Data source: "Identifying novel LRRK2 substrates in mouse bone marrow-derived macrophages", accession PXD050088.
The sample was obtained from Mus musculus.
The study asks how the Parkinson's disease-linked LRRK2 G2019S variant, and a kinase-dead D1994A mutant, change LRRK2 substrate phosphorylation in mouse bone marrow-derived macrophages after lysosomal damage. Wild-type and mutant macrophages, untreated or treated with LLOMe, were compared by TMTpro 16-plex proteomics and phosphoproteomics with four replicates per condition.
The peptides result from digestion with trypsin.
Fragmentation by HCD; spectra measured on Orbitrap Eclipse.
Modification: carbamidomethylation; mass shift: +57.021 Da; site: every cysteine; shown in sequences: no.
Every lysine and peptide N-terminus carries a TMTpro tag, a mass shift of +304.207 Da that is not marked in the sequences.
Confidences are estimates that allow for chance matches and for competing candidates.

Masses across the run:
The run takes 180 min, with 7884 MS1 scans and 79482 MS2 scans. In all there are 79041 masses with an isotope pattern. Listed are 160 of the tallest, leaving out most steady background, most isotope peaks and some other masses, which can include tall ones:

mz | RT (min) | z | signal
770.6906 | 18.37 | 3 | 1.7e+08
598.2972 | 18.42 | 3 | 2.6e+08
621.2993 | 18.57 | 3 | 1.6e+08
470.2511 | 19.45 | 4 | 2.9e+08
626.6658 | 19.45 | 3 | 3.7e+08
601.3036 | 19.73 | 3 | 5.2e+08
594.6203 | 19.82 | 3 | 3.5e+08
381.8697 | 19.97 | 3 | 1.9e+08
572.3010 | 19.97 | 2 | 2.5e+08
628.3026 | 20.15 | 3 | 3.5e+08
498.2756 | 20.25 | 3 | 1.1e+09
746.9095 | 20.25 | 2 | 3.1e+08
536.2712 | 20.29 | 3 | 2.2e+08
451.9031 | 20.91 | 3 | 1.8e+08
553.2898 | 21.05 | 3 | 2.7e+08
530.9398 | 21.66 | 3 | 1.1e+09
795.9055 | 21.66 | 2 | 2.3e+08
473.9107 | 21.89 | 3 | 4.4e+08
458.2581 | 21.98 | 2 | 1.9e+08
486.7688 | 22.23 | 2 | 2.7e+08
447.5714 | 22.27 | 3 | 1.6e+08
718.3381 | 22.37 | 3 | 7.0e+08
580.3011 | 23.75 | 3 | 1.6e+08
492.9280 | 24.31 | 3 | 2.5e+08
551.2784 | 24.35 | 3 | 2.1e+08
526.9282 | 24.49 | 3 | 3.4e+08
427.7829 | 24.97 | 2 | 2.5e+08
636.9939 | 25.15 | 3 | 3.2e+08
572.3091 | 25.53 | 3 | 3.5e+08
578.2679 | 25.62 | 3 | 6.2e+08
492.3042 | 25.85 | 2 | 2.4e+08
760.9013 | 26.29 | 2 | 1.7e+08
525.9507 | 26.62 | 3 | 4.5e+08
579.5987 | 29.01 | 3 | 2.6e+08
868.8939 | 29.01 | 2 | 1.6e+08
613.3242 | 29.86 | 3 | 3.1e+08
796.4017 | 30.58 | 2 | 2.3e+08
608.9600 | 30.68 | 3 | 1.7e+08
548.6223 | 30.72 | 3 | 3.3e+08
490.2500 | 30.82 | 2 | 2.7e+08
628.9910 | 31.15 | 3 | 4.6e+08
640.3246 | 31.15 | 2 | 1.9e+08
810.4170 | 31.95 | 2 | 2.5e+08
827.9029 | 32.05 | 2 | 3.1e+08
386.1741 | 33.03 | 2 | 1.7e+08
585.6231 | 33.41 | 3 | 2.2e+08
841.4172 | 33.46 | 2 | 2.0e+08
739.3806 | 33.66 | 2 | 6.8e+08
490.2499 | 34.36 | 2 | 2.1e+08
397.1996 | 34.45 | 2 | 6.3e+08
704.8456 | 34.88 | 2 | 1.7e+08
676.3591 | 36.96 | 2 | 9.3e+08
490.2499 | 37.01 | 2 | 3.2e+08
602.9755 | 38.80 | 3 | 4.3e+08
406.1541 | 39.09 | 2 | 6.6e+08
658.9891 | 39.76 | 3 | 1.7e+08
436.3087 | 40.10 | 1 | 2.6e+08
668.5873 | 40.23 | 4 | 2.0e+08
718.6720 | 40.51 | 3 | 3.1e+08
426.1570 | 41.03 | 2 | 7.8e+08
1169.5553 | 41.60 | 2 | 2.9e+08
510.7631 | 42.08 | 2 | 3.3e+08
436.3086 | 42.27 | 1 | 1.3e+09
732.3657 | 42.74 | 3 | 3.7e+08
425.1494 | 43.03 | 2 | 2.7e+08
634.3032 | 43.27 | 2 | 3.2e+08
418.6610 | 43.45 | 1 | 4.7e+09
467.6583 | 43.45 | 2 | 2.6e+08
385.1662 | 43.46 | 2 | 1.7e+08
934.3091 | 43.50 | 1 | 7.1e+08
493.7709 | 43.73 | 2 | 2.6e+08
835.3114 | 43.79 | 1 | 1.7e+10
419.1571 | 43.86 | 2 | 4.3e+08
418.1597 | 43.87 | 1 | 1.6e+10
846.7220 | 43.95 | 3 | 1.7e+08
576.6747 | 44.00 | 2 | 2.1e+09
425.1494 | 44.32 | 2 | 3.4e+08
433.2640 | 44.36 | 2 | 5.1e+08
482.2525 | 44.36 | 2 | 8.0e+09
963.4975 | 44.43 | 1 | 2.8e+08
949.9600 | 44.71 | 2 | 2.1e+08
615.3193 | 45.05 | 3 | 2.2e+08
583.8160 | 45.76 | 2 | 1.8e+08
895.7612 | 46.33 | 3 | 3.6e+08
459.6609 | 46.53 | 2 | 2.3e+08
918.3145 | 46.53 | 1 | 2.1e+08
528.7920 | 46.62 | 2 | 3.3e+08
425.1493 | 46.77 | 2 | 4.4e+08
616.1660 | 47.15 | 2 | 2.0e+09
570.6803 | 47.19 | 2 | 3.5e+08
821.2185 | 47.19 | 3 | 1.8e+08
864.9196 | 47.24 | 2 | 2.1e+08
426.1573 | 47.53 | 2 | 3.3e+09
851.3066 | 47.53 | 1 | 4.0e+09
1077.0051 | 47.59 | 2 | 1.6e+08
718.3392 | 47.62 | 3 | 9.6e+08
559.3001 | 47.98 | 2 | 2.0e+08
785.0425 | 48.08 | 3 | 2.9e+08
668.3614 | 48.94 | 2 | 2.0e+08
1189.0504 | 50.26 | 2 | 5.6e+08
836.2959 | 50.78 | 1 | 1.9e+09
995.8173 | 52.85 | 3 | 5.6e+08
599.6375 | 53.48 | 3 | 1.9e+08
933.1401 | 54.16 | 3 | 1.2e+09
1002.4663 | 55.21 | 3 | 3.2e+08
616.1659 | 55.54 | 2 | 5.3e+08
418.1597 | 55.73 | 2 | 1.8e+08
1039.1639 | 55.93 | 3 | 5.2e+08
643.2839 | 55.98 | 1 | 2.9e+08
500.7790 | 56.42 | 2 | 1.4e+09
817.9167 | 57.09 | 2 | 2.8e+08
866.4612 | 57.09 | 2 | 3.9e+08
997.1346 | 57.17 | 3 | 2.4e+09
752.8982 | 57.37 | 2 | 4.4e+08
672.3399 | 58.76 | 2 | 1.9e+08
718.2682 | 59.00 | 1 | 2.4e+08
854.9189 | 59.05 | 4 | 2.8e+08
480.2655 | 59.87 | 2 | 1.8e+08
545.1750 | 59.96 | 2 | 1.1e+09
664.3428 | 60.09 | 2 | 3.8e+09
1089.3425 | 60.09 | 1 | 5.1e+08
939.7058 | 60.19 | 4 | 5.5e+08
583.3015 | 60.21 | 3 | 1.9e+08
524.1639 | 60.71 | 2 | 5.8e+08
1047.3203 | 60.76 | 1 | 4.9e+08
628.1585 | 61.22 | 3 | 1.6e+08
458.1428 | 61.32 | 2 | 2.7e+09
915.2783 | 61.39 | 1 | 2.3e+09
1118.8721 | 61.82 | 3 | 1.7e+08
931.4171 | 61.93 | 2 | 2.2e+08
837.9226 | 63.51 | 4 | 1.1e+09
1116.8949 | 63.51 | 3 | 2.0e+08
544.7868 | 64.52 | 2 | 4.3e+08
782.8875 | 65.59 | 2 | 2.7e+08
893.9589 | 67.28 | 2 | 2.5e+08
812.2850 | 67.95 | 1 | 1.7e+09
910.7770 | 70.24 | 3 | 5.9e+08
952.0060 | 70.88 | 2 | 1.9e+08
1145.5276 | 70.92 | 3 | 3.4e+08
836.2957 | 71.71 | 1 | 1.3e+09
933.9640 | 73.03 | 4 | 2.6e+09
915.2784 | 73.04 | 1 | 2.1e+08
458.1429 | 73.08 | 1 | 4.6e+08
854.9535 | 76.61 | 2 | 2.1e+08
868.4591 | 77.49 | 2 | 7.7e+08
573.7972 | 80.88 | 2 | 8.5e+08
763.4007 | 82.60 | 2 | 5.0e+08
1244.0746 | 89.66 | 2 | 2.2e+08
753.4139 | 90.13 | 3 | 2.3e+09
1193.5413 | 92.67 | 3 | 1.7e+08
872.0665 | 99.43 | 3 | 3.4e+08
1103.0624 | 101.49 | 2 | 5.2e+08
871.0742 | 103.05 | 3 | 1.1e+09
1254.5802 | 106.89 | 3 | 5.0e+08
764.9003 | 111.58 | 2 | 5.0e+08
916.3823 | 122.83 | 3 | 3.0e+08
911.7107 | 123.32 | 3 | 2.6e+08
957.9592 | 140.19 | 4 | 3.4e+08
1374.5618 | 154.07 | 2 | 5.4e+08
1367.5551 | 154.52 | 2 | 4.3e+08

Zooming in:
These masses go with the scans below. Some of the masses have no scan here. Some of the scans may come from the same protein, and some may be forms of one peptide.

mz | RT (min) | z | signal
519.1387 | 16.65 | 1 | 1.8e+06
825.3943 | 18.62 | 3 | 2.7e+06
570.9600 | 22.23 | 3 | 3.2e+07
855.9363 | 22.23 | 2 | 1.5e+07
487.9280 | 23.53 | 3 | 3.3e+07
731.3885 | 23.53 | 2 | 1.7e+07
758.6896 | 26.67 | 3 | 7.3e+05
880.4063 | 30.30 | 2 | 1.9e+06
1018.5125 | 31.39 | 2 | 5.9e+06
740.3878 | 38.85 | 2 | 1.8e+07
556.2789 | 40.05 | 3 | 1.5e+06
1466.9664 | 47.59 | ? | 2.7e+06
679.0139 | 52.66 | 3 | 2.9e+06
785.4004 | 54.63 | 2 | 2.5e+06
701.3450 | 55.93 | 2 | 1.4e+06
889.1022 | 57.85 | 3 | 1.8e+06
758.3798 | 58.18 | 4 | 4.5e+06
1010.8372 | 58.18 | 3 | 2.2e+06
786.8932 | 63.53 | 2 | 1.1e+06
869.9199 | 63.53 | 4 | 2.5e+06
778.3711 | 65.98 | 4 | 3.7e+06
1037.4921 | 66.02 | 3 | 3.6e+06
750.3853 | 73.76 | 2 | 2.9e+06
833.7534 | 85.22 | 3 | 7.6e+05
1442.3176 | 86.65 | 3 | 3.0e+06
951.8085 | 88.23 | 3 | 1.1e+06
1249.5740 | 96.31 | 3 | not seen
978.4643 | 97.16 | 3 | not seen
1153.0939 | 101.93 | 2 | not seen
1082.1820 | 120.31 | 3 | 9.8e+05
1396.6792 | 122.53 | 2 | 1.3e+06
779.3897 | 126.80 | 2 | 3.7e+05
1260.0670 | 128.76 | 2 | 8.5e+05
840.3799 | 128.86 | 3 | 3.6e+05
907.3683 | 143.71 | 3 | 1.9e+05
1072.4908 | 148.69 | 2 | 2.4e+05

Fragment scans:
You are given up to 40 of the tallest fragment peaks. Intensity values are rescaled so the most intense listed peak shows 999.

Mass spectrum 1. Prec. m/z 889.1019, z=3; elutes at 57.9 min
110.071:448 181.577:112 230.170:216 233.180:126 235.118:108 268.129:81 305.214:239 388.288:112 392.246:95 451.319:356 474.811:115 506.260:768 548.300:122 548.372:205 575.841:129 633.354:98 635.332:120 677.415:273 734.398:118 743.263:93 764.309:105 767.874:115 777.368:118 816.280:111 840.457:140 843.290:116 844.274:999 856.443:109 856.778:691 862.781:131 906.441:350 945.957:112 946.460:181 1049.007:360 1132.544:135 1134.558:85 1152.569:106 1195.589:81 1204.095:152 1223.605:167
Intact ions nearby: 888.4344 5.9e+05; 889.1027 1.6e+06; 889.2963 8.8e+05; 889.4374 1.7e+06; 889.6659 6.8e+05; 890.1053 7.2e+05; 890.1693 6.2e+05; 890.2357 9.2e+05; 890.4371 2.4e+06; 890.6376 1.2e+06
Assignments: {"305.214": "whole tag", "451.319": "y1", "548.300": "b2", "677.415": "y3", "767.874": "b11^2", "777.368": "b4", "856.443": "precursor-H3PO4^3", "945.957": "b15-H3PO4^2", "946.460": "b15-H3PO4^2 isotope"}
Peptide candidates:
1. QDNDSNVRVSDSSLS(ph)PEK [65%]
2. QDNDSNVRVSDS(ph)SLSPEK [10%]
3. QDNDSNVRVSDSS(ph)LSPEK [10%]
4. other [15%]
Same sequence; the site is what is uncertain.
From: Telomere-associated protein RIF1 (Rif1, Q6PR54)

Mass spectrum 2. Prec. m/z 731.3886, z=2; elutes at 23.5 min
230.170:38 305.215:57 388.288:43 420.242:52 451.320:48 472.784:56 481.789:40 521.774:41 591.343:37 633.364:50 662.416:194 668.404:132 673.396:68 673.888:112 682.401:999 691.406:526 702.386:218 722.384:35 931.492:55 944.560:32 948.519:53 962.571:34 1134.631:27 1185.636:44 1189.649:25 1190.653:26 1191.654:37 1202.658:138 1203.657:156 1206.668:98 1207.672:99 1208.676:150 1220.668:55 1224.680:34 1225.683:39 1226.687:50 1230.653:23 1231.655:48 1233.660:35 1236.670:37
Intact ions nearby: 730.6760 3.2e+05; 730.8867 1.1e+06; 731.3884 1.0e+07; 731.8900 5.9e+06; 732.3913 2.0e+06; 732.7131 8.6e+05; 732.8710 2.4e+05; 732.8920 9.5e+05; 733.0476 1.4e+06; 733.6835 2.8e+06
Assignments: {"305.215": "whole tag", "420.242": "b1", "451.320": "y1", "472.784": "y6-H3PO4^2", "521.774": "y6^2", "633.364": "b3", "662.416": "y3", "682.401": "precursor-H3PO4^2", "702.386": "b4-H3PO4", "722.384": "precursor-H2O^2", "944.560": "y6-H3PO4"}
Peptide candidates:
1. DGRS(ph)PNK [99%]
From: Protein capicua homolog (Cic, Q924A2)

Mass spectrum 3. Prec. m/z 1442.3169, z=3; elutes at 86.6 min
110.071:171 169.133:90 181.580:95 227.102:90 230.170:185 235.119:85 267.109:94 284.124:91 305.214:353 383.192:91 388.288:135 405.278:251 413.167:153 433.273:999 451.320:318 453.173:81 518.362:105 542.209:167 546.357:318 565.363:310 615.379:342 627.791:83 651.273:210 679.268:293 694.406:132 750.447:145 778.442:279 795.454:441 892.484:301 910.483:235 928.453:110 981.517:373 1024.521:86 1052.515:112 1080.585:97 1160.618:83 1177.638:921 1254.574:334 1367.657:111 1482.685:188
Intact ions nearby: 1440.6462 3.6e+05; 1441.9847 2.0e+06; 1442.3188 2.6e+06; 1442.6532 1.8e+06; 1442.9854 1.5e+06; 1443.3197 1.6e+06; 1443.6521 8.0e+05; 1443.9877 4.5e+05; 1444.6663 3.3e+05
Assignments: {"110.071": "imm. H", "227.102": "internal-PE", "235.119": "internal-HP", "267.109": "internal-EH", "284.124": "internal-PEG", "305.214": "whole tag", "383.192": "internal-PVAD", "405.278": "a1", "413.167": "internal-PEGE", "433.273": "b1", "451.320": "y1", "453.173": "internal-GEEH", "518.362": "a2", "542.209": "internal-PEGEE", "546.357": "b2", "565.363": "y2", "615.379": "b3-H3PO4", "679.268": "internal-PEGEEH", "694.406": "y3", "778.442": "b4-H3PO4", "795.454": "y4", "892.484": "b5-H3PO4", "910.483": "y5", "928.453": "y14^2", "981.517": "y6", "1052.515": "b6-H3PO4", "1080.585": "y7", "1160.618": "y8-NH3", "1177.638": "y8", "1254.574": "b8-H3PO4", "1367.657": "b9-H3PO4", "1482.685": "b10-H3PO4"}
Peptide candidates:
1. QIS(ph)YNCSDLDQSNVTEETPEGEEHPVADTENK selected as M+1 [99%]
From: SERPINE1 mRNA-binding protein 1 (Serbp1, Q9CY58)

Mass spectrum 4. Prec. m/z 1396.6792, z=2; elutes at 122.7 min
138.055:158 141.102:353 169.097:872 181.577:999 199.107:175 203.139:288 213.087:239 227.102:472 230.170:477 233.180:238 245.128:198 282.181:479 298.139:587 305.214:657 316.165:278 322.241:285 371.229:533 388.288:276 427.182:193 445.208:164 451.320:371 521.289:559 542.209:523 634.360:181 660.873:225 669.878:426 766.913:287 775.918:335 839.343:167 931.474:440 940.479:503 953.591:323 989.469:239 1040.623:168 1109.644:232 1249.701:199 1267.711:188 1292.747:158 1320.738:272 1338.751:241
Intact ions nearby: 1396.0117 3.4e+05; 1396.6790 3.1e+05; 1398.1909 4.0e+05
Assignments: {"203.139": "y2", "282.181": "internal-PAL", "298.139": "internal-PEA", "305.214": "whole tag", "316.165": "internal-AFP", "371.229": "y4", "427.182": "internal-PDVD", "445.208": "internal-PEAF", "521.289": "b2", "542.209": "internal-PDVDD", "775.918": "b10-H3PO4^2", "940.479": "b13-H3PO4^2", "953.591": "b3", "989.469": "b13^2", "1040.623": "b4", "1109.644": "b5-H3PO4", "1267.711": "b7-H3PO4", "1338.751": "b8-H3PO4"}
Peptide candidates:
1. TDKSS(ph)ASAPDVDDPEAFPALA [60%]
2. TDKSSAS(ph)APDVDDPEAFPALA [35%]
Same sequence; the site is what is uncertain.
From: SERPINE1 mRNA-binding protein 1 (Serbp1, Q9CY58)

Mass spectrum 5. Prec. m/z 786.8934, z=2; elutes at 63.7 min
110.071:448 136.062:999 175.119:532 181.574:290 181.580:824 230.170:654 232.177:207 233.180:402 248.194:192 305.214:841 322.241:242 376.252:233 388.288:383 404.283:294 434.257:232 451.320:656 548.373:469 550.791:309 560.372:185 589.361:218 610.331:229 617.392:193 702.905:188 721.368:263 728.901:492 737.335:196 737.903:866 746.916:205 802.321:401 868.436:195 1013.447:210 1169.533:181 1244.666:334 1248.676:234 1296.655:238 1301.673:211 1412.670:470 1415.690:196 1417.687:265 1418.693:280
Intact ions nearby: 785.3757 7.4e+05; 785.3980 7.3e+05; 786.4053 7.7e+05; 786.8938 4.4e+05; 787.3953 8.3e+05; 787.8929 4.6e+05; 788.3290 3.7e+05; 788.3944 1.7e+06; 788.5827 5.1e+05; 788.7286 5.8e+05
Assignments: {"305.214": "whole tag", "434.257": "b1", "451.320": "y1", "721.368": "b4", "737.903": "precursor-H3PO4^2", "868.436": "b5"}
Peptide candidates:
1. EATDFSS(ph)K [45%]
2. EATDFS(ph)SK [15%]
3. other [40%]
Same sequence; the site is what is uncertain.
From: Phospholipid-transporting ATPase (Atp8b4, A2ANX3), if the peptide is right

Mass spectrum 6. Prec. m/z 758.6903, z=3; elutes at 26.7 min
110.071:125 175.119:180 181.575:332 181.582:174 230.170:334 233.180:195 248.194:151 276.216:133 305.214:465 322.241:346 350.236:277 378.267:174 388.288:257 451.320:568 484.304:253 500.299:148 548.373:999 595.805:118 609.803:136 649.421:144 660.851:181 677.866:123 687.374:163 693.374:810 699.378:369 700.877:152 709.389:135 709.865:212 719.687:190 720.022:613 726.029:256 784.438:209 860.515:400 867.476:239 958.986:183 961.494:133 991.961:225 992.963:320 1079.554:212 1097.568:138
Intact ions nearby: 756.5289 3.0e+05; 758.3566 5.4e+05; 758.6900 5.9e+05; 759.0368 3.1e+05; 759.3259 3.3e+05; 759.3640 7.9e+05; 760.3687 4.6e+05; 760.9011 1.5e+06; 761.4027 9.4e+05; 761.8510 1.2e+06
Assignments: {"305.214": "whole tag", "451.320": "y1", "548.373": "y2", "649.421": "y3", "726.029": "precursor-H3PO4^3", "860.515": "y5"}
Peptide candidates:
1. RRSSCS(ph)S(ph)EPNTPK [40%]
2. RRS(ph)SCS(ph)SEPNTPK [10%]
3. RRS(ph)S(ph)CSSEPNTPK [10%]
4. RRS(ph)SCSS(ph)EPNTPK [10%]
5. other [30%]
Same sequence; the site is what is uncertain.
From: Protein capicua homolog (Cic, Q924A2), if the peptide is right

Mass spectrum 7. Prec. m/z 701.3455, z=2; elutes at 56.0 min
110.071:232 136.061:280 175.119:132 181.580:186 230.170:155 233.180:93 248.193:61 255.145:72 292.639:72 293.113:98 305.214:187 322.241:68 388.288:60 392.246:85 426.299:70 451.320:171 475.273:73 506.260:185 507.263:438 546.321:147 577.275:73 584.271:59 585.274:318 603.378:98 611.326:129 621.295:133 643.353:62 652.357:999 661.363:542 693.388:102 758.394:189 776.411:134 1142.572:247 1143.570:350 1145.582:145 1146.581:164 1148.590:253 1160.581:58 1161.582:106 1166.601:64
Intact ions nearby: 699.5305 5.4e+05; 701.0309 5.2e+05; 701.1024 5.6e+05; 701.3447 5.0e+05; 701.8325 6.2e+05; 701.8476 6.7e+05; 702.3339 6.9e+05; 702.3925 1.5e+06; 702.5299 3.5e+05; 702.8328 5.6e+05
Assignments: {"175.119": "y1", "255.145": "y2-NH3", "305.214": "whole tag", "392.246": "b1", "546.321": "b3-H3PO4", "611.326": "y6", "652.357": "precursor-H3PO4^2", "693.388": "b4-H3PO4", "758.394": "y7"}
Peptide candidates:
1. SAT(ph)FPNAGPR [90%]
From: Ras-specific guanine nucleotide-releasing factor RalGPS2 (Ralgps2, Q9ERD6)

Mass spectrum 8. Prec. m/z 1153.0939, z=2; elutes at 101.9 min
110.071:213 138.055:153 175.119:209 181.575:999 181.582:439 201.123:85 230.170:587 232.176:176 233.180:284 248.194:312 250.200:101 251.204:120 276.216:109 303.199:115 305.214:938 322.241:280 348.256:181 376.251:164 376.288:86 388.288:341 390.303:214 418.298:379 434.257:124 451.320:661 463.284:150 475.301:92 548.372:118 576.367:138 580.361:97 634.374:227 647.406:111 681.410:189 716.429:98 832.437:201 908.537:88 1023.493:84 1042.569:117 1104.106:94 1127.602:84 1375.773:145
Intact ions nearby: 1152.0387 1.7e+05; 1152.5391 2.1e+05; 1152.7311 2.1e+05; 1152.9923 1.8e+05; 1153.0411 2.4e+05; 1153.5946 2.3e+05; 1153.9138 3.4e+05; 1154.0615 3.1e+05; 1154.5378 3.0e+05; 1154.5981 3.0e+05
Assignments: {"305.214": "whole tag", "390.303": "a1", "418.298": "b1", "451.320": "y1", "580.361": "y2", "634.374": "b3", "681.410": "y3", "832.437": "b5-H3PO4", "908.537": "y5", "1042.569": "b7-H3PO4", "1104.106": "precursor-H3PO4^2", "1375.773": "y9"}
Peptide candidates:
1. LTDES(ph)PIQENLTEK [99%]
From: Telomere-associated protein RIF1 (Rif1, Q6PR54)

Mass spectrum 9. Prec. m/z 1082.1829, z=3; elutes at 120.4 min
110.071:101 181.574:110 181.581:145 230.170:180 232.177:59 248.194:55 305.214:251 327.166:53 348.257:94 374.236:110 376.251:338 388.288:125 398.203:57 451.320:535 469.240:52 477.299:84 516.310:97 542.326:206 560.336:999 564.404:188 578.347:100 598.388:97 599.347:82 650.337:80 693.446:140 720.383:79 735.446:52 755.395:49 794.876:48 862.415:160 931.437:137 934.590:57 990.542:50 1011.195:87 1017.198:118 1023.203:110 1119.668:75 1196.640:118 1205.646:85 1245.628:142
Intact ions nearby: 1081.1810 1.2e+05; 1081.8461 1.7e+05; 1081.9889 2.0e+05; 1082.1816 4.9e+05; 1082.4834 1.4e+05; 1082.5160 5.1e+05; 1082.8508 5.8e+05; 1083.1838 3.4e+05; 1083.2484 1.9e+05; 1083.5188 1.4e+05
Assignments: none
Peptide candidates: unknown

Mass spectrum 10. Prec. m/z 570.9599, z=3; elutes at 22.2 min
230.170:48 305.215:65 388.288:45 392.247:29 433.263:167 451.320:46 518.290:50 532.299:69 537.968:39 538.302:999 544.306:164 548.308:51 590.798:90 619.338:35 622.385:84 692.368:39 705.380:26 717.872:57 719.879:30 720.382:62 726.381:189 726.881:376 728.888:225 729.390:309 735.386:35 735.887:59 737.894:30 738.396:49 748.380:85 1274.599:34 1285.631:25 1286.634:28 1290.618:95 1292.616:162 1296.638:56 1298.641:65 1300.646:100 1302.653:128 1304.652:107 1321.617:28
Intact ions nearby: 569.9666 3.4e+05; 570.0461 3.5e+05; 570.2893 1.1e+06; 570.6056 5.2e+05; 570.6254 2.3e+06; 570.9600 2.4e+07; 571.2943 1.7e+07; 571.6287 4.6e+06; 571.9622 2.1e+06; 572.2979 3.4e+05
Assignments: {"305.215": "whole tag", "392.247": "b1", "433.263": "y5^2", "451.320": "y1", "518.290": "b3-H3PO4", "538.302": "precursor-H3PO4^3", "548.308": "y7^2", "619.338": "b4-H3PO4", "622.385": "y3", "748.380": "b5-H3PO4"}
Peptide candidates:
1. SGS(ph)TESRGNK [95%]
From: Echinoderm microtubule-associated protein-like 3 (Eml3, Q8VC03)

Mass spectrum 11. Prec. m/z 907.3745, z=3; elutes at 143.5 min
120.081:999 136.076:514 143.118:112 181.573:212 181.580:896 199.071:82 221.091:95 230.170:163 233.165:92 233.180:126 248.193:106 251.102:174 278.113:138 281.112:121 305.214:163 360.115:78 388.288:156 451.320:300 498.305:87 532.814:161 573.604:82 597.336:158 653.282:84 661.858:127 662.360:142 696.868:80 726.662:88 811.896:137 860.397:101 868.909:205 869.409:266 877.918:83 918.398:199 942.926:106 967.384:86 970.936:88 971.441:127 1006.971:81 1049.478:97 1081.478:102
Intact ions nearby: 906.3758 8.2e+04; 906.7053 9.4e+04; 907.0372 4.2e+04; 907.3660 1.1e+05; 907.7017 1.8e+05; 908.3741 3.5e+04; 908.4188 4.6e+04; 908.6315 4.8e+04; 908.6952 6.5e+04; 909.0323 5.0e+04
Assignments: none
Peptide candidates: none found

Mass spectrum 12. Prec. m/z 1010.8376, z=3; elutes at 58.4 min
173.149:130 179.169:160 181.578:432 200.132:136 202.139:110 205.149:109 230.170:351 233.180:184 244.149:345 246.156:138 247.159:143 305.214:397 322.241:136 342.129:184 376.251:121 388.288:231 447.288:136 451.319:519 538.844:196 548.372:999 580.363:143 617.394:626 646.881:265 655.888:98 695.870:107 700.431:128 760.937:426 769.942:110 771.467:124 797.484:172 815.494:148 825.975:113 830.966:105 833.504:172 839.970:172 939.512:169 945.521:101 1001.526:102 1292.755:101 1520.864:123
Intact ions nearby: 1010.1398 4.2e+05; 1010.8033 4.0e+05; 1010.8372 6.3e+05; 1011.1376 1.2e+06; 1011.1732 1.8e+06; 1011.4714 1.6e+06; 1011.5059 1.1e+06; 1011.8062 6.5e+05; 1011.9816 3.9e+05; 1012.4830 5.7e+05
Assignments: {"305.214": "whole tag", "342.129": "internal-PED", "451.319": "y1", "538.844": "b4-H3PO4^2", "548.372": "y2", "617.394": "y3-H3PO4", "646.881": "b6-H3PO4^2", "695.870": "b6^2", "760.937": "b8-H3PO4^2", "815.494": "y5-H3PO4", "839.970": "b10-H3PO4^2", "1292.755": "b6-H3PO4", "1520.864": "b8-H3PO4"}
Peptide candidates:
1. RKNS(ph)TDLDSAPEDPTS(ph)PK [85%]
2. other [15%]
From: Protein capicua homolog (Cic, Q924A2)

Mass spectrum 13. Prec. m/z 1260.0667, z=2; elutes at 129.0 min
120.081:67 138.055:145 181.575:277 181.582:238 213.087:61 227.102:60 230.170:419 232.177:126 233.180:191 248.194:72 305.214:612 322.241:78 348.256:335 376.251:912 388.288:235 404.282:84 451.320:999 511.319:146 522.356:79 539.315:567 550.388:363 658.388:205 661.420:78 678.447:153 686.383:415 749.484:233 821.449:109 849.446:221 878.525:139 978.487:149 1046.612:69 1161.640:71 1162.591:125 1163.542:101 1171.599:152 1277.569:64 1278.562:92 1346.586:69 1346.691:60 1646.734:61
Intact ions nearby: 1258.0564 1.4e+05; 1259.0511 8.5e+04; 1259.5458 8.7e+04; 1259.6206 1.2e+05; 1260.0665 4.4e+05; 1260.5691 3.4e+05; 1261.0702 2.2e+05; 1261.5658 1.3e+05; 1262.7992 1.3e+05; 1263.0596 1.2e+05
Assignments: {"120.081": "imm. F", "305.214": "whole tag", "348.256": "a1", "376.251": "b1", "451.320": "y1", "511.319": "a2", "539.315": "b2", "550.388": "y2", "658.388": "a3", "661.420": "y3-NH3", "678.447": "y3", "686.383": "b3", "749.484": "y4", "821.449": "a4", "849.446": "b4", "878.525": "y5", "978.487": "b5", "1046.612": "y7-H3PO4", "1161.640": "y8-H3PO4", "1277.569": "b8-H3PO4", "1278.562": "b8-H3PO4 isotope"}
Peptide candidates:
1. AYFYES(ph)DDS(ph)VEAQVK [99%]
From: DENN domain-containing protein 1B (Dennd1b, Q3U1T9)

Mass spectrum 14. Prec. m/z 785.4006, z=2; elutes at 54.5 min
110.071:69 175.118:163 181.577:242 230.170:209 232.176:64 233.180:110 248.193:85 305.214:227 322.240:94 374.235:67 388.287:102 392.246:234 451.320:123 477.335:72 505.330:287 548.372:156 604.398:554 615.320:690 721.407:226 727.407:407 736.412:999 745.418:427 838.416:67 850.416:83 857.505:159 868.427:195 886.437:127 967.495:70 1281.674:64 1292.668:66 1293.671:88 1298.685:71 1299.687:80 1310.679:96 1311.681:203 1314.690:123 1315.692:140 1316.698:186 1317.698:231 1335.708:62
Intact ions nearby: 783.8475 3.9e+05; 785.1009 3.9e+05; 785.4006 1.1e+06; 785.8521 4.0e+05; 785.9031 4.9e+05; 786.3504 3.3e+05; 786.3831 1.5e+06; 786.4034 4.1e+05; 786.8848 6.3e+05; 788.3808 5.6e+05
Assignments: {"175.118": "y1", "305.214": "whole tag", "392.246": "b1", "477.335": "a2", "505.330": "b2", "604.398": "b3", "615.320": "y5", "736.412": "precursor-H3PO4^2", "857.505": "b6-H3PO4", "868.427": "y8-H3PO4", "967.495": "y9-H3PO4"}
Peptide candidates:
1. SIVPSS(ph)PQSQR [90%]
2. SIVPS(ph)SPQSQR [10%]
Same sequence; the site is what is uncertain.
From: Stromal interaction molecule 2 (Stim2, P83093)

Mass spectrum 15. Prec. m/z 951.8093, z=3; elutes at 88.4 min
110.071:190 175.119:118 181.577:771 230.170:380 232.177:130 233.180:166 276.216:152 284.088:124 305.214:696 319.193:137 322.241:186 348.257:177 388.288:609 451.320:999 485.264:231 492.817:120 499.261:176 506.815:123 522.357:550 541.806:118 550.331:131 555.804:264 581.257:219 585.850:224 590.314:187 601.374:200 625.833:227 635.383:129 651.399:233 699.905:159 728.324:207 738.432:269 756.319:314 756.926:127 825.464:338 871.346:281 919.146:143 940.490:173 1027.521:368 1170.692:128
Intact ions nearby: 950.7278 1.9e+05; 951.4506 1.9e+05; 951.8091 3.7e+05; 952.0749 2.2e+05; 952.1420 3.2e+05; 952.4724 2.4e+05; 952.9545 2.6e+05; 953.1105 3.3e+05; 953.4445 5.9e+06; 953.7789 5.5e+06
Assignments: {"305.214": "whole tag", "451.320": "y1", "499.261": "b6^2", "506.815": "b7-H3PO4^2", "522.357": "y2", "550.331": "b8-H3PO4^2", "555.804": "b7^2", "585.850": "b9-H3PO4^2", "590.314": "b8-H2O^2", "601.374": "b3-H3PO4", "625.833": "b9-H2O^2", "635.383": "b10-H3PO4^2", "651.399": "y3", "699.905": "b11-H3PO4^2", "738.432": "y4", "756.926": "b12-H3PO4^2", "825.464": "y5", "919.146": "precursor-H3PO4^3", "940.490": "y6", "1027.521": "y7", "1170.692": "b9-H3PO4"}
Peptide candidates:
1. RAS(ph)QGLISAVENSESDSSEAK [99%]
From: Telomere-associated protein RIF1 (Rif1, Q6PR54)

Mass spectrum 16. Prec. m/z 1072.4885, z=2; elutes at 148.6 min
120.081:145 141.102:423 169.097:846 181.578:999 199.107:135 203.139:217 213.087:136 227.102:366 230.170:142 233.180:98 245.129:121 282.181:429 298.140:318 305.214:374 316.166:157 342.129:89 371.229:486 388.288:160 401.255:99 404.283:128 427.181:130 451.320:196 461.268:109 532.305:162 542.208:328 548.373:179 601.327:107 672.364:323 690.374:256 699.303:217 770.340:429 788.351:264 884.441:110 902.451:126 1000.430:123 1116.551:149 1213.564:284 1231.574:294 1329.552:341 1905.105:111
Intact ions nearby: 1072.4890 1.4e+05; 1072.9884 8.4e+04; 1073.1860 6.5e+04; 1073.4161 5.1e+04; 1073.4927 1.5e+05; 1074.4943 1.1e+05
Assignments: {"120.081": "imm. F", "203.139": "y2", "282.181": "internal-PAL", "298.140": "internal-PEA", "305.214": "whole tag", "316.166": "internal-AFP", "342.129": "internal-DPE", "371.229": "y4", "427.181": "internal-PDVD", "461.268": "b2-H3PO4", "532.305": "b3-H3PO4", "542.208": "internal-PDVDD", "690.374": "b5-H3PO4", "699.303": "b4-H2O", "770.340": "b5-H2O", "788.351": "b5", "902.451": "b7-H3PO4", "1000.430": "b7", "1116.551": "b9-H3PO4", "1231.574": "b10-H3PO4", "1329.552": "b10"}
Peptide candidates:
1. SS(ph)ASAPDVDDPEAFPALA [70%]
2. S(ph)SASAPDVDDPEAFPALA [20%]
Same sequence; the site is what is uncertain.
From: SERPINE1 mRNA-binding protein 1 (Serbp1, Q9CY58)

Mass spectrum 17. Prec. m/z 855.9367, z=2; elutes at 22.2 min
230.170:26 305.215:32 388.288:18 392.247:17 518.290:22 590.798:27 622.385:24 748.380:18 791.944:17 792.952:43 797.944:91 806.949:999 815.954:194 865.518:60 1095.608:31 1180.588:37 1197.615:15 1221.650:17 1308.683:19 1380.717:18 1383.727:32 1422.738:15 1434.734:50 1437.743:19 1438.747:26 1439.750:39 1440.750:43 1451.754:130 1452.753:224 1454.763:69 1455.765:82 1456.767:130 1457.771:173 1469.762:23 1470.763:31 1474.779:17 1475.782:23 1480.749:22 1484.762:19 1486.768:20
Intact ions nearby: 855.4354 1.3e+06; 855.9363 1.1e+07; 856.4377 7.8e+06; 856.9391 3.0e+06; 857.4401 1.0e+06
Assignments: {"305.215": "whole tag", "392.247": "b1", "518.290": "b3-H3PO4", "622.385": "y3", "748.380": "b5-H3PO4", "806.949": "precursor-H3PO4^2", "865.518": "y5", "1095.608": "y7", "1221.650": "y9-H3PO4"}
Peptide candidates:
1. SGS(ph)TESRGNK [85%]
2. other [15%]
From: Echinoderm microtubule-associated protein-like 3 (Eml3, Q8VC03)

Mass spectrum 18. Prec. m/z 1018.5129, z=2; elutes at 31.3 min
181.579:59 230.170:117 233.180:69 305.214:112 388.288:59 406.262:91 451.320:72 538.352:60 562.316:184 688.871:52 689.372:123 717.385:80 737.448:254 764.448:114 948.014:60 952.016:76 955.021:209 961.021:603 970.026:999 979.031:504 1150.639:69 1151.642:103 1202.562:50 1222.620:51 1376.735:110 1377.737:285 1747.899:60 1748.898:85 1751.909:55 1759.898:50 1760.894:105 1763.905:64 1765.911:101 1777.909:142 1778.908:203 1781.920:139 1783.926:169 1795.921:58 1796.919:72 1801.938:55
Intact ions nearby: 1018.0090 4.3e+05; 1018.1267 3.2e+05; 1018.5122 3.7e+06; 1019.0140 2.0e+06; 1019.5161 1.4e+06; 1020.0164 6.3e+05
Assignments: {"305.214": "whole tag", "406.262": "b1", "451.320": "y1", "538.352": "y2", "562.316": "b3-H3PO4", "688.871": "y9^2", "764.448": "y4", "1150.639": "y7", "1376.735": "y9"}
Peptide candidates:
1. TSS(ph)PETREPESK [80%]
2. TS(ph)SPETREPESK [10%]
Same sequence; the site is what is uncertain.
From: Symplekin (Sympk, Q80X82)

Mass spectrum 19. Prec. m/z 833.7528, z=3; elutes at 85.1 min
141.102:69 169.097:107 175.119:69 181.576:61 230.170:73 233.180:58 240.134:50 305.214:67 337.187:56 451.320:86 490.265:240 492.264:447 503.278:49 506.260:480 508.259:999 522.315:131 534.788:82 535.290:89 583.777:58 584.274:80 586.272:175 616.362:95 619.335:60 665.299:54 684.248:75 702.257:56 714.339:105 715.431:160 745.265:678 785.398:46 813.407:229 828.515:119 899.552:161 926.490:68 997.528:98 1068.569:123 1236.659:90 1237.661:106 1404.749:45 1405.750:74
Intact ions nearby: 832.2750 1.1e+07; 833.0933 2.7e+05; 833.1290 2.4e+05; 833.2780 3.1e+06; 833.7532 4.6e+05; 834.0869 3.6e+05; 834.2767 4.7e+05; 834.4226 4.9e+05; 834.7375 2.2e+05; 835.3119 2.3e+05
Assignments: {"175.119": "y1", "240.134": "internal-APA", "305.214": "whole tag", "337.187": "internal-APAP", "503.278": "b2-H3PO4", "522.315": "y4", "534.788": "y10-H3PO4^2", "535.290": "y10-H3PO4^2 isotope", "583.777": "y10^2", "584.274": "y10^2 isotope", "616.362": "b3-H3PO4", "714.339": "b3", "715.431": "b4-H3PO4", "813.407": "b4", "828.515": "b5-H3PO4", "899.552": "b6-H3PO4", "926.490": "b5", "997.528": "b6", "1068.569": "y10-H3PO4", "1236.659": "y12-H3PO4", "1237.661": "y12-H3PO4 isotope", "1404.749": "y14-H3PO4", "1405.750": "y14-H3PO4 isotope"}
Peptide candidates:
1. S(ph)ELVLAPAPAPAATHS(ph)PLHR [80%]
2. S(ph)ELVLAPAPAPAAT(ph)HSPLHR [5%]
Same sequence; the site is what is uncertain.
From: Sphingosine kinase 2 (Sphk2, Q9JIA7)

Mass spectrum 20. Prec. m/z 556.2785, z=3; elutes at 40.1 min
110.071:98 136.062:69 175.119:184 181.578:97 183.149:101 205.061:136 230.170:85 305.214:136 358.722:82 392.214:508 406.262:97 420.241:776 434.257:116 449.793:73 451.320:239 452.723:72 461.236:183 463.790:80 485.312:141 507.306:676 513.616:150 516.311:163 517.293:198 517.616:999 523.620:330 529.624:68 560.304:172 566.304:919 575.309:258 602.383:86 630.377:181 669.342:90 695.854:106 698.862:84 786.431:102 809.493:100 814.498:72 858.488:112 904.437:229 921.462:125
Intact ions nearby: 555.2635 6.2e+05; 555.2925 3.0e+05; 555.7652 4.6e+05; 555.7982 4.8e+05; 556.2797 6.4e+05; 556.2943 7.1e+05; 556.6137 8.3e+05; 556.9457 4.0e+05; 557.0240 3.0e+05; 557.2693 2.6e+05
Assignments: {"175.119": "y1", "305.214": "whole tag", "392.214": "y8^2", "420.241": "b1", "517.293": "b2", "523.620": "precursor-H3PO4^3", "575.309": "y12-H3PO4^2", "602.383": "a3", "630.377": "b3", "669.342": "y7-NH3", "786.431": "b5-H3PO4"}
Peptide candidates:
1. DPLSS(ph)PGGPGSRR [75%]
2. DPLS(ph)SPGGPGSRR [15%]
Same sequence; the site is what is uncertain.
From: Echinoderm microtubule-associated protein-like 3 (Eml3, Q8VC03)

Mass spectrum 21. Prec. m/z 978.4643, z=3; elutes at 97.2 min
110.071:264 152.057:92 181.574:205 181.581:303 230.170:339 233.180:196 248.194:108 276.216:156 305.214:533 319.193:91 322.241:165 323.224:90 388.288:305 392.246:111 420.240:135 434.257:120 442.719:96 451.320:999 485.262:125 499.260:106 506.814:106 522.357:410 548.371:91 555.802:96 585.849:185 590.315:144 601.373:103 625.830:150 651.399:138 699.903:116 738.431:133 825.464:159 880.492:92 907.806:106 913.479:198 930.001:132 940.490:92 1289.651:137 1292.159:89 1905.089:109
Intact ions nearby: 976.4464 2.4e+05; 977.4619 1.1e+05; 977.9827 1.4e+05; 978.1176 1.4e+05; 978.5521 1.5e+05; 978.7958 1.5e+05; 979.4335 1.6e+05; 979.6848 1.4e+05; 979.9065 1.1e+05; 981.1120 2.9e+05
Assignments: {"305.214": "whole tag", "442.719": "b5^2", "451.320": "y1", "499.260": "b6^2", "506.814": "b7-H3PO4^2", "522.357": "y2", "555.802": "b7^2", "585.849": "b9-H3PO4^2", "590.315": "b8-H2O^2", "601.373": "b3-H3PO4", "625.830": "b9-H2O^2", "651.399": "y3", "699.903": "b11-H3PO4^2", "738.431": "y4", "825.464": "y5", "940.490": "y6"}
Peptide candidates:
1. RAS(ph)QGLISAVENSES(ph)DSSEAK [40%]
2. RAS(ph)QGLIS(ph)AVENSESDSSEAK [35%]
3. RAS(ph)QGLISAVENS(ph)ESDSSEAK [20%]
Same sequence; the site is what is uncertain.
From: Telomere-associated protein RIF1 (Rif1, Q6PR54)

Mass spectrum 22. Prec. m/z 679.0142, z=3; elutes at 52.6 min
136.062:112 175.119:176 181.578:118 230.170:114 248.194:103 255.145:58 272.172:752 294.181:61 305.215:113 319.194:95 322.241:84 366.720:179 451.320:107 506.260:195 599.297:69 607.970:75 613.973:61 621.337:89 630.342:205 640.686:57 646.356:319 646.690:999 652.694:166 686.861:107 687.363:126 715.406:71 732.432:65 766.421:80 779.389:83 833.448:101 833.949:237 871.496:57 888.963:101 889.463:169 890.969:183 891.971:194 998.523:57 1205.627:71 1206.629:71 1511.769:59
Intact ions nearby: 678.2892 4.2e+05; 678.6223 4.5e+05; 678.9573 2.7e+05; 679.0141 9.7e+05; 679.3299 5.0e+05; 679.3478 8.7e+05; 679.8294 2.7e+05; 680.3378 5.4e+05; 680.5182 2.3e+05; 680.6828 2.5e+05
Assignments: {"175.119": "y1", "255.145": "y2-NH3", "272.172": "y2", "305.215": "whole tag", "366.720": "b4^2", "646.356": "precursor-H3PO4^3", "686.861": "b12^2", "687.363": "b12^2 isotope", "715.406": "b4-NH3", "732.432": "b4", "766.421": "y8-H3PO4", "833.448": "b15-H3PO4^2", "871.496": "b6-NH3", "1205.627": "y13-H3PO4", "1206.629": "y13-H3PO4 isotope"}
Peptide candidates:
1. VRGDVGPGESGGPLT(ph)PR [90%]
From: ETS domain-containing transcription factor ERF (Erf, P70459)

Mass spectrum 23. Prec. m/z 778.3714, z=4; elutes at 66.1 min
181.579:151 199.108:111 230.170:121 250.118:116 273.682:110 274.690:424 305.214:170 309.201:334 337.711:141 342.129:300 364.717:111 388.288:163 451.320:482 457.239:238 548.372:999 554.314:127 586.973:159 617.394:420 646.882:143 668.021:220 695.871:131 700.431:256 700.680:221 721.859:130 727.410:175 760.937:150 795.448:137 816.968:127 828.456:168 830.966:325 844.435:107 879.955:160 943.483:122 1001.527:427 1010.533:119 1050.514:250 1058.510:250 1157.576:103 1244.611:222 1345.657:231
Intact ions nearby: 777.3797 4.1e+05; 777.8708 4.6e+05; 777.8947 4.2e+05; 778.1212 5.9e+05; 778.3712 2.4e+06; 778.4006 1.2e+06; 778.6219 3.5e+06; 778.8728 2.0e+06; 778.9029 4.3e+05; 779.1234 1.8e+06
Against scan 12, the neutral mass is about 79.97 Da heavier. Recurring here: scan 12's b6^2, y1 and y2.
Assignments: {"199.108": "internal-PT", "274.690": "y2^2", "305.214": "whole tag", "309.201": "y3-H3PO4^2", "342.129": "internal-PED", "451.320": "y1", "457.239": "y5^2", "548.372": "y2", "617.394": "y3-H3PO4", "646.882": "b6-H3PO4^2", "695.871": "b6^2", "760.937": "b8-H3PO4^2", "844.435": "b9-H3PO4^2", "879.955": "b10-H3PO4^2", "1050.514": "b13-H3PO4^2"}
Peptide candidates:
1. RKNS(ph)TDLDS(ph)APEDPTS(ph)PK [55%]
2. RKNST(ph)DLDS(ph)APEDPTS(ph)PK [30%]
3. other [15%]
Same sequence; the site is what is uncertain.
From: Protein capicua homolog (Cic, Q924A2)

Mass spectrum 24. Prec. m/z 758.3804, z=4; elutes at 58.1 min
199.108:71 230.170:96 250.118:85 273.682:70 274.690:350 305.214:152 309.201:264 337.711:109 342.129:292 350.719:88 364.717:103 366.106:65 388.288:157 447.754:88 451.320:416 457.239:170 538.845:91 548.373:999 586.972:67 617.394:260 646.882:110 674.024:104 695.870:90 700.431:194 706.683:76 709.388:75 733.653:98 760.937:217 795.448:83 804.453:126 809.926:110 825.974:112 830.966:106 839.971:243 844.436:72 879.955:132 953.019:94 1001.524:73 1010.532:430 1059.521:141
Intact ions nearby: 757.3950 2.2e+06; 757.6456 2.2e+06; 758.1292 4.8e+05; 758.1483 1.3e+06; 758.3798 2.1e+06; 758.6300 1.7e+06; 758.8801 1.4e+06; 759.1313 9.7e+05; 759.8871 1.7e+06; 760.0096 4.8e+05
Same neutral mass as scan 12, in a different charge state and at about the same time. The peaks in common include scan 12's b6^2, y1 and y2.
Assignments: {"199.108": "internal-PT", "274.690": "y2^2", "305.214": "whole tag", "309.201": "y3-H3PO4^2", "342.129": "internal-PED", "366.106": "internal-PTS(ph)", "451.320": "y1", "457.239": "y5^2", "538.845": "b4-H3PO4^2", "548.373": "y2", "617.394": "y3-H3PO4", "646.882": "b6-H3PO4^2", "695.870": "b6^2", "706.683": "b13^3", "760.937": "b8-H3PO4^2", "804.453": "b9-H3PO4^2", "809.926": "b8^2", "839.971": "b10-H3PO4^2", "844.436": "b9-H2O^2", "879.955": "b10-H2O^2", "953.019": "b12-H3PO4^2", "1010.532": "b13-H3PO4^2", "1059.521": "b13^2"}
Peptide candidates:
1. RKNS(ph)TDLDSAPEDPTS(ph)PK [95%]
From: Protein capicua homolog (Cic, Q924A2)

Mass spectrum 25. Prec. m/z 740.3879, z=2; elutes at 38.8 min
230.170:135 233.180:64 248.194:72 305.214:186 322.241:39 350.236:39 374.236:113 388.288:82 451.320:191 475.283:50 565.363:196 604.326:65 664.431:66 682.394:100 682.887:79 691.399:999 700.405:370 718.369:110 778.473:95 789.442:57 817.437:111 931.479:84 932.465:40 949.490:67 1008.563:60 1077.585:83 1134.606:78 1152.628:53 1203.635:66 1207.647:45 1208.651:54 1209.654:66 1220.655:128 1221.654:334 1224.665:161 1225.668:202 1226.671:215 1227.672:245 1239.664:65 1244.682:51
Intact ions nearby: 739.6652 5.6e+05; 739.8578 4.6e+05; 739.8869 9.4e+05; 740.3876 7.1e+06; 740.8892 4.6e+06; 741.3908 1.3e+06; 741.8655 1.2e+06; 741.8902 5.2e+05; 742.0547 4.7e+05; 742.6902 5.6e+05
Assignments: {"305.214": "whole tag", "451.320": "y1", "475.283": "b2-H3PO4", "565.363": "y2", "604.326": "b3-H3PO4", "664.431": "y3", "691.399": "precursor-H3PO4^2", "718.369": "b4-H3PO4", "778.473": "y4", "817.437": "b5-H3PO4", "931.479": "b6-H3PO4", "1008.563": "y6"}
Peptide candidates:
1. S(ph)TENVNK [98%]
From: Rho GTPase-activating protein 12 (Arhgap12, Q8C0D4)

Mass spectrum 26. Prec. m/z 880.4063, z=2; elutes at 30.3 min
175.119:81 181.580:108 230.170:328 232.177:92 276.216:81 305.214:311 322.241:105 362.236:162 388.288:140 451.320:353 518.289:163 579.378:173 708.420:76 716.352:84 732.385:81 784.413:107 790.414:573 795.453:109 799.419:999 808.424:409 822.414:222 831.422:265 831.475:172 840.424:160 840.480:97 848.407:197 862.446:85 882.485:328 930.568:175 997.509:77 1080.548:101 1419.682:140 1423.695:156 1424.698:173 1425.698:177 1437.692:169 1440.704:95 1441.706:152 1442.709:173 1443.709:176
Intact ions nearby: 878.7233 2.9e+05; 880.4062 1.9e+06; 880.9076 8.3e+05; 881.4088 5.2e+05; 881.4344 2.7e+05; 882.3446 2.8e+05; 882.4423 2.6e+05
Assignments: {"305.214": "whole tag", "362.236": "b1", "451.320": "y1", "518.289": "b3-H3PO4", "579.378": "y2", "708.420": "y3", "795.453": "y4", "831.422": "precursor-H3PO4^2", "848.407": "precursor-CH4SO^2", "882.485": "y5", "997.509": "y6", "1080.548": "y7-CH4SO"}
Peptide candidates:
1. GSS(ph)M(ox)DSSEQK [75%]
2. GS(ph)SM(ox)DSSEQK [25%]
Same sequence; the site is what is uncertain.
From: Rho GTPase-activating protein 12 (Arhgap12, Q8C0D4)

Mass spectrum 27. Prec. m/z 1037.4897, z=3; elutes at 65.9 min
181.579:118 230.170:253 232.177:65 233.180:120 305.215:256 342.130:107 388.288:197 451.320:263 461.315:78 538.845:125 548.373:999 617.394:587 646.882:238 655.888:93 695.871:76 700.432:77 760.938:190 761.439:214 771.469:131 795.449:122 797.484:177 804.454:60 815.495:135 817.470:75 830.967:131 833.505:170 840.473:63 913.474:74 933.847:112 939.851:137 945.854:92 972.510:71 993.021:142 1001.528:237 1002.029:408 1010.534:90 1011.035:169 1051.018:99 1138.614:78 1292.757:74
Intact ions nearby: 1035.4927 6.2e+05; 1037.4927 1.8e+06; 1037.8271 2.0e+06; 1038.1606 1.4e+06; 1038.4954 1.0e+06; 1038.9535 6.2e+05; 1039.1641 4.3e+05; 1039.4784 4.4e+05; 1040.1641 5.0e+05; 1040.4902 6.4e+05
Against scan 24, the neutral mass is about 79.95 Da heavier. Shared peaks include that scan's b6^2, y1 and y2.
Assignments: {"305.215": "whole tag", "342.130": "internal-PED", "451.320": "y1", "461.315": "b1", "538.845": "b4-H3PO4^2", "548.373": "y2", "617.394": "y3-H3PO4", "646.882": "b6-H3PO4^2", "695.871": "b6^2", "760.938": "b8-H3PO4^2", "761.439": "b8-H3PO4^2 isotope", "815.495": "y5-H3PO4", "913.474": "y5", "1292.757": "b6-H3PO4"}
Peptide candidates:
1. RKNS(ph)TDLDS(ph)APEDPTS(ph)PK [85%]
2. RKNS(ph)TDLDSAPEDPT(ph)S(ph)PK [5%]
Same sequence; the site is what is uncertain.
From: Protein capicua homolog (Cic, Q924A2)

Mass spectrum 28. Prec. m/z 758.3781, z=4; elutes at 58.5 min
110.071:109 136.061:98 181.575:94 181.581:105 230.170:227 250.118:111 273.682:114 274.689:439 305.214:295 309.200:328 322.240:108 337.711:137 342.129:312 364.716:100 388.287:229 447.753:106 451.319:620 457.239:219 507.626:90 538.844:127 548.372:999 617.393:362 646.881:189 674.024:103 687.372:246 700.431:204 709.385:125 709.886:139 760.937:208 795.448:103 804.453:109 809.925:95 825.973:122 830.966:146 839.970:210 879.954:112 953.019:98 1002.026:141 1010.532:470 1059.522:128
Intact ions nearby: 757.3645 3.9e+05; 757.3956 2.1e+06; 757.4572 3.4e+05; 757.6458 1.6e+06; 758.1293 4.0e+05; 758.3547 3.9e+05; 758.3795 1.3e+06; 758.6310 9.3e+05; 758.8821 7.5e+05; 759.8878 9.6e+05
Same precursor as scan 24 and at about the same time. The peaks in common include that scan's b8^2, b13^2, y1, y2, y2^2 and y5^2.
Assignments: {"274.689": "y2^2", "305.214": "whole tag", "309.200": "y3-H3PO4^2", "342.129": "internal-PED", "451.319": "y1", "457.239": "y5^2", "538.844": "b4-H3PO4^2", "548.372": "y2", "617.393": "y3-H3PO4", "646.881": "b6-H3PO4^2", "760.937": "b8-H3PO4^2", "804.453": "b9-H3PO4^2", "809.925": "b8^2", "839.970": "b10-H3PO4^2", "879.954": "b10-H2O^2", "953.019": "b12-H3PO4^2", "1010.532": "b13-H3PO4^2", "1059.522": "b13^2"}
Peptide candidates:
1. RKNS(ph)TDLDSAPEDPTS(ph)PK [95%]
From: Protein capicua homolog (Cic, Q924A2)

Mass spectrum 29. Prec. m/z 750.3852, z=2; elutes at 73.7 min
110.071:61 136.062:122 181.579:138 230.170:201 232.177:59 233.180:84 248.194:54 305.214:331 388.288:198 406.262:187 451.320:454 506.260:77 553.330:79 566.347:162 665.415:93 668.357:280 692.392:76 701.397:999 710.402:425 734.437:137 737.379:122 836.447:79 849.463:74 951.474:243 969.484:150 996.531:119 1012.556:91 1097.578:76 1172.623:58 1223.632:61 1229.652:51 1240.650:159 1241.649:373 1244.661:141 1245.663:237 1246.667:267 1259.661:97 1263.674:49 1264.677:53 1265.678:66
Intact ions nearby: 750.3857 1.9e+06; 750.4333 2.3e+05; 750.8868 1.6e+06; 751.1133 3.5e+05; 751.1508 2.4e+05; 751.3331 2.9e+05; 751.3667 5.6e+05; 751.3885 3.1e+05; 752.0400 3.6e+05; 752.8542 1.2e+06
Assignments: {"305.214": "whole tag", "406.262": "b1", "451.320": "y1", "553.330": "b2", "566.347": "y2", "665.415": "y3", "668.357": "b3", "701.397": "precursor-H3PO4^2", "734.437": "y4-H3PO4", "737.379": "b4-H3PO4", "836.447": "b5-H3PO4", "849.463": "y5-H3PO4", "951.474": "b6-H3PO4", "996.531": "y6-H3PO4"}
Peptide candidates:
1. TFDS(ph)VDK [99%]
From: Protein capicua homolog (Cic, Q924A2)

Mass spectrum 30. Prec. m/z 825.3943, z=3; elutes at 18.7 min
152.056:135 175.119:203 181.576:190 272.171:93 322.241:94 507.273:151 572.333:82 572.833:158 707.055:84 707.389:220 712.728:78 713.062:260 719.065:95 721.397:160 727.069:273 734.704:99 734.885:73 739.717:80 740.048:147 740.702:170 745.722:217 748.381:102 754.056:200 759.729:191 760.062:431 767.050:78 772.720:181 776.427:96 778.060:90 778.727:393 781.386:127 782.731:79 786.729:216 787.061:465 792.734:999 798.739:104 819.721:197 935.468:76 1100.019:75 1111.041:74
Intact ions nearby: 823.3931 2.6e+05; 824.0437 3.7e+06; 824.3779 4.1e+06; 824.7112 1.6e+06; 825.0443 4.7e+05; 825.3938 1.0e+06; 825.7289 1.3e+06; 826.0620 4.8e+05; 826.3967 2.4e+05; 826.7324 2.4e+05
Assignments: {"175.119": "y1", "272.171": "y2", "507.273": "b2", "792.734": "precursor-H3PO4^3", "819.721": "precursor-NH3^3", "935.468": "y17-H3PO4^2"}
Peptide candidates:
1. SDTPRRNSSSSSS(ph)PSERPR [15%]
2. SDT(ph)PRRNSSSSSSPSERPR [5%]
3. SDTPRRNSSSSSSPS(ph)ERPR [5%]
4. SDTPRRNSSSSS(ph)SPSERPR [5%]
5. other [70%]
Same sequence; the site is what is uncertain.
From: Echinoderm microtubule-associated protein-like 3 (Eml3, Q8VC03), if the peptide is right

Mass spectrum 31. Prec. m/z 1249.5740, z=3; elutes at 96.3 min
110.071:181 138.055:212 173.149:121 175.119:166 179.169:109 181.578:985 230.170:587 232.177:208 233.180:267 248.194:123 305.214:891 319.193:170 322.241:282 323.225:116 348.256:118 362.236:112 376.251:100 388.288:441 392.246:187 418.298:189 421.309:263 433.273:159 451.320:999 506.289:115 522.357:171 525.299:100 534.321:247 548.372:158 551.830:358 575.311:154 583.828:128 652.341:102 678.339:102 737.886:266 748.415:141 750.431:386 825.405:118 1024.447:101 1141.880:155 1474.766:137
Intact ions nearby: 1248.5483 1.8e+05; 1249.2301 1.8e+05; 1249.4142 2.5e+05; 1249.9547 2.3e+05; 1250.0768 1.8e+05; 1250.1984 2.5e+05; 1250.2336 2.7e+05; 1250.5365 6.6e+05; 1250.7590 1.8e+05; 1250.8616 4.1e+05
Assignments: none
Peptide candidates: none found

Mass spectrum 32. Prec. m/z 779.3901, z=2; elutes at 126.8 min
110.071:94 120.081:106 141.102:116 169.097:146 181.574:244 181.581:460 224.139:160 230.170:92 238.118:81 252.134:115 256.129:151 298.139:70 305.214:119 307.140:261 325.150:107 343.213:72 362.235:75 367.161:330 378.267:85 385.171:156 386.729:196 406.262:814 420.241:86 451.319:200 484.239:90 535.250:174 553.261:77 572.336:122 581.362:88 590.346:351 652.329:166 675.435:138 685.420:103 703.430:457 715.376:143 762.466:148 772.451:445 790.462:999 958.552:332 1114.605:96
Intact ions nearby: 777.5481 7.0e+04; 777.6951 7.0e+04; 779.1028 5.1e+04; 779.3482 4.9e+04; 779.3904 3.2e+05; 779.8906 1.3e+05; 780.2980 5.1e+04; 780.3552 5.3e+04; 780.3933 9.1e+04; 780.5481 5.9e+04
Assignments: {"141.102": "internal-PA-CO", "169.097": "internal-PA", "238.118": "internal-SPA-H2O", "256.129": "internal-SPA", "305.214": "whole tag", "378.267": "a1", "406.262": "b1", "572.336": "b3-H2O", "590.346": "b3", "675.435": "a4", "685.420": "b4-H2O", "703.430": "b4", "762.466": "a5", "772.451": "b5-H2O", "790.462": "b5", "958.552": "b7", "1114.605": "b9-H3PO4"}
Peptide candidates:
1. TPSLSPASS(ph)LDV [65%]
2. TPSLSPAS(ph)SLDV [35%]
Same sequence; the site is what is uncertain.
From: Echinoderm microtubule-associated protein-like 3 (Eml3, Q8VC03)

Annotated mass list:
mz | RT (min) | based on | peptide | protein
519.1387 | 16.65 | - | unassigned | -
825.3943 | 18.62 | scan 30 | SDTPRRNSSSSSS(ph)PSERPR (only a guess) | Eml3, if the peptide is right
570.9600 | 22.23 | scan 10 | SGS(ph)TESRGNK | Eml3
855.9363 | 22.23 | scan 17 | SGS(ph)TESRGNK | Eml3
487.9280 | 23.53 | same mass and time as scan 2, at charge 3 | DGRS(ph)PNK | Cic
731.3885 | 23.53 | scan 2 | DGRS(ph)PNK | Cic
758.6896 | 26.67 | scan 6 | RRSSCS(ph)S(ph)EPNTPK (only a guess) | Cic, if the peptide is right
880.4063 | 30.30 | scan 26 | GSS(ph)M(ox)DSSEQK (site uncertain) | Arhgap12
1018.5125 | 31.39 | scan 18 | TSS(ph)PETREPESK (site uncertain) | Sympk
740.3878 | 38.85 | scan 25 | S(ph)TENVNK | Arhgap12
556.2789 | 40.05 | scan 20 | DPLSS(ph)PGGPGSRR (site uncertain) | Eml3
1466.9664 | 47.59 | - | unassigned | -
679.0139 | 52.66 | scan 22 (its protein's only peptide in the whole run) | VRGDVGPGESGGPLT(ph)PR | Erf (rests on one peptide)
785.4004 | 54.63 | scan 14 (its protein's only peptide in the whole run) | SIVPSS(ph)PQSQR (site uncertain) | Stim2 (rests on one peptide)
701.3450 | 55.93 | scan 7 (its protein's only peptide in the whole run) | SAT(ph)FPNAGPR | Ralgps2 (rests on one peptide)
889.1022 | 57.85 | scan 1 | QDNDSNVRVSDSSLS(ph)PEK (site uncertain) | Rif1
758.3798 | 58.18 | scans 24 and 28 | RKNS(ph)TDLDSAPEDPTS(ph)PK | Cic
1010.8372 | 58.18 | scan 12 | RKNS(ph)TDLDSAPEDPTS(ph)PK | Cic
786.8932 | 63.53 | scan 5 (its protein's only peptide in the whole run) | EATDFSS(ph)K (only a guess) | Atp8b4, if the peptide is right (rests on one peptide)
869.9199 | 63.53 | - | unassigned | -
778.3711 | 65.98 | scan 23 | RKNS(ph)TDLDS(ph)APEDPTS(ph)PK (site uncertain) | Cic
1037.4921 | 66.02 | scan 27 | RKNS(ph)TDLDS(ph)APEDPTS(ph)PK (site uncertain) | Cic
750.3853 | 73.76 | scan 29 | TFDS(ph)VDK | Cic
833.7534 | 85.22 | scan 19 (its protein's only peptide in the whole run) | S(ph)ELVLAPAPAPAATHS(ph)PLHR (site uncertain) | Sphk2 (rests on one peptide)
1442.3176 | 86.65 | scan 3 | QIS(ph)YNCSDLDQSNVTEETPEGEEHPVADTENK selected as M+1 | Serbp1
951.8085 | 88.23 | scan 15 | RAS(ph)QGLISAVENSESDSSEAK | Rif1
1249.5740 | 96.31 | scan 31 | unassigned | -
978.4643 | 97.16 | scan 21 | RAS(ph)QGLISAVENSES(ph)DSSEAK (site uncertain) | Rif1
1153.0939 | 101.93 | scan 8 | LTDES(ph)PIQENLTEK | Rif1
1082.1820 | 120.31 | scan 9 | unassigned | -
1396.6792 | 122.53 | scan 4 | TDKSS(ph)ASAPDVDDPEAFPALA (site uncertain) | Serbp1
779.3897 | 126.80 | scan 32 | TPSLSPASS(ph)LDV (site uncertain) | Eml3
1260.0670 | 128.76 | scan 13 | AYFYES(ph)DDS(ph)VEAQVK | Dennd1b
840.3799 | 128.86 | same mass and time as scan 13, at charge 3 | AYFYES(ph)DDS(ph)VEAQVK | Dennd1b
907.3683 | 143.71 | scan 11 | unassigned | -
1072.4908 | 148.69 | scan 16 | SS(ph)ASAPDVDDPEAFPALA (site uncertain) | Serbp1

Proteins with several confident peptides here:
- Scans 1, 8, 15 and 21: 3 peptides of Telomere-associated protein RIF1 (Rif1, Q6PR54). These scans cover residues 1453-1466, 1526-1546 and 1669-1686 of its 2419 residues.
- Scans 2, 12, 23, 24, 27, 28 and 29: 3 peptides of Protein capicua homolog (Cic, Q924A2). These scans cover residues 1095-1101, 2244-2250 and 2296-2313 of its 2510 residues. Scan 6 may belong here too.
- Scans 3, 4 and 16: 3 peptides of SERPINE1 mRNA-binding protein 1 (Serbp1, Q9CY58). These scans cover residues 241-272 and 387-407 of its 407 residues.
- Scans 10, 17, 20 and 32: 3 peptides of Echinoderm microtubule-associated protein-like 3 (Eml3, Q8VC03). These scans cover residues 185-207 and 886-897 of its 897 residues. Scan 30 may belong here too.
- Scans 25 and 26: 2 peptides of Rho GTPase-activating protein 12 (Arhgap12, Q8C0D4). These scans cover residues 101-107 and 607-616 of its 838 residues.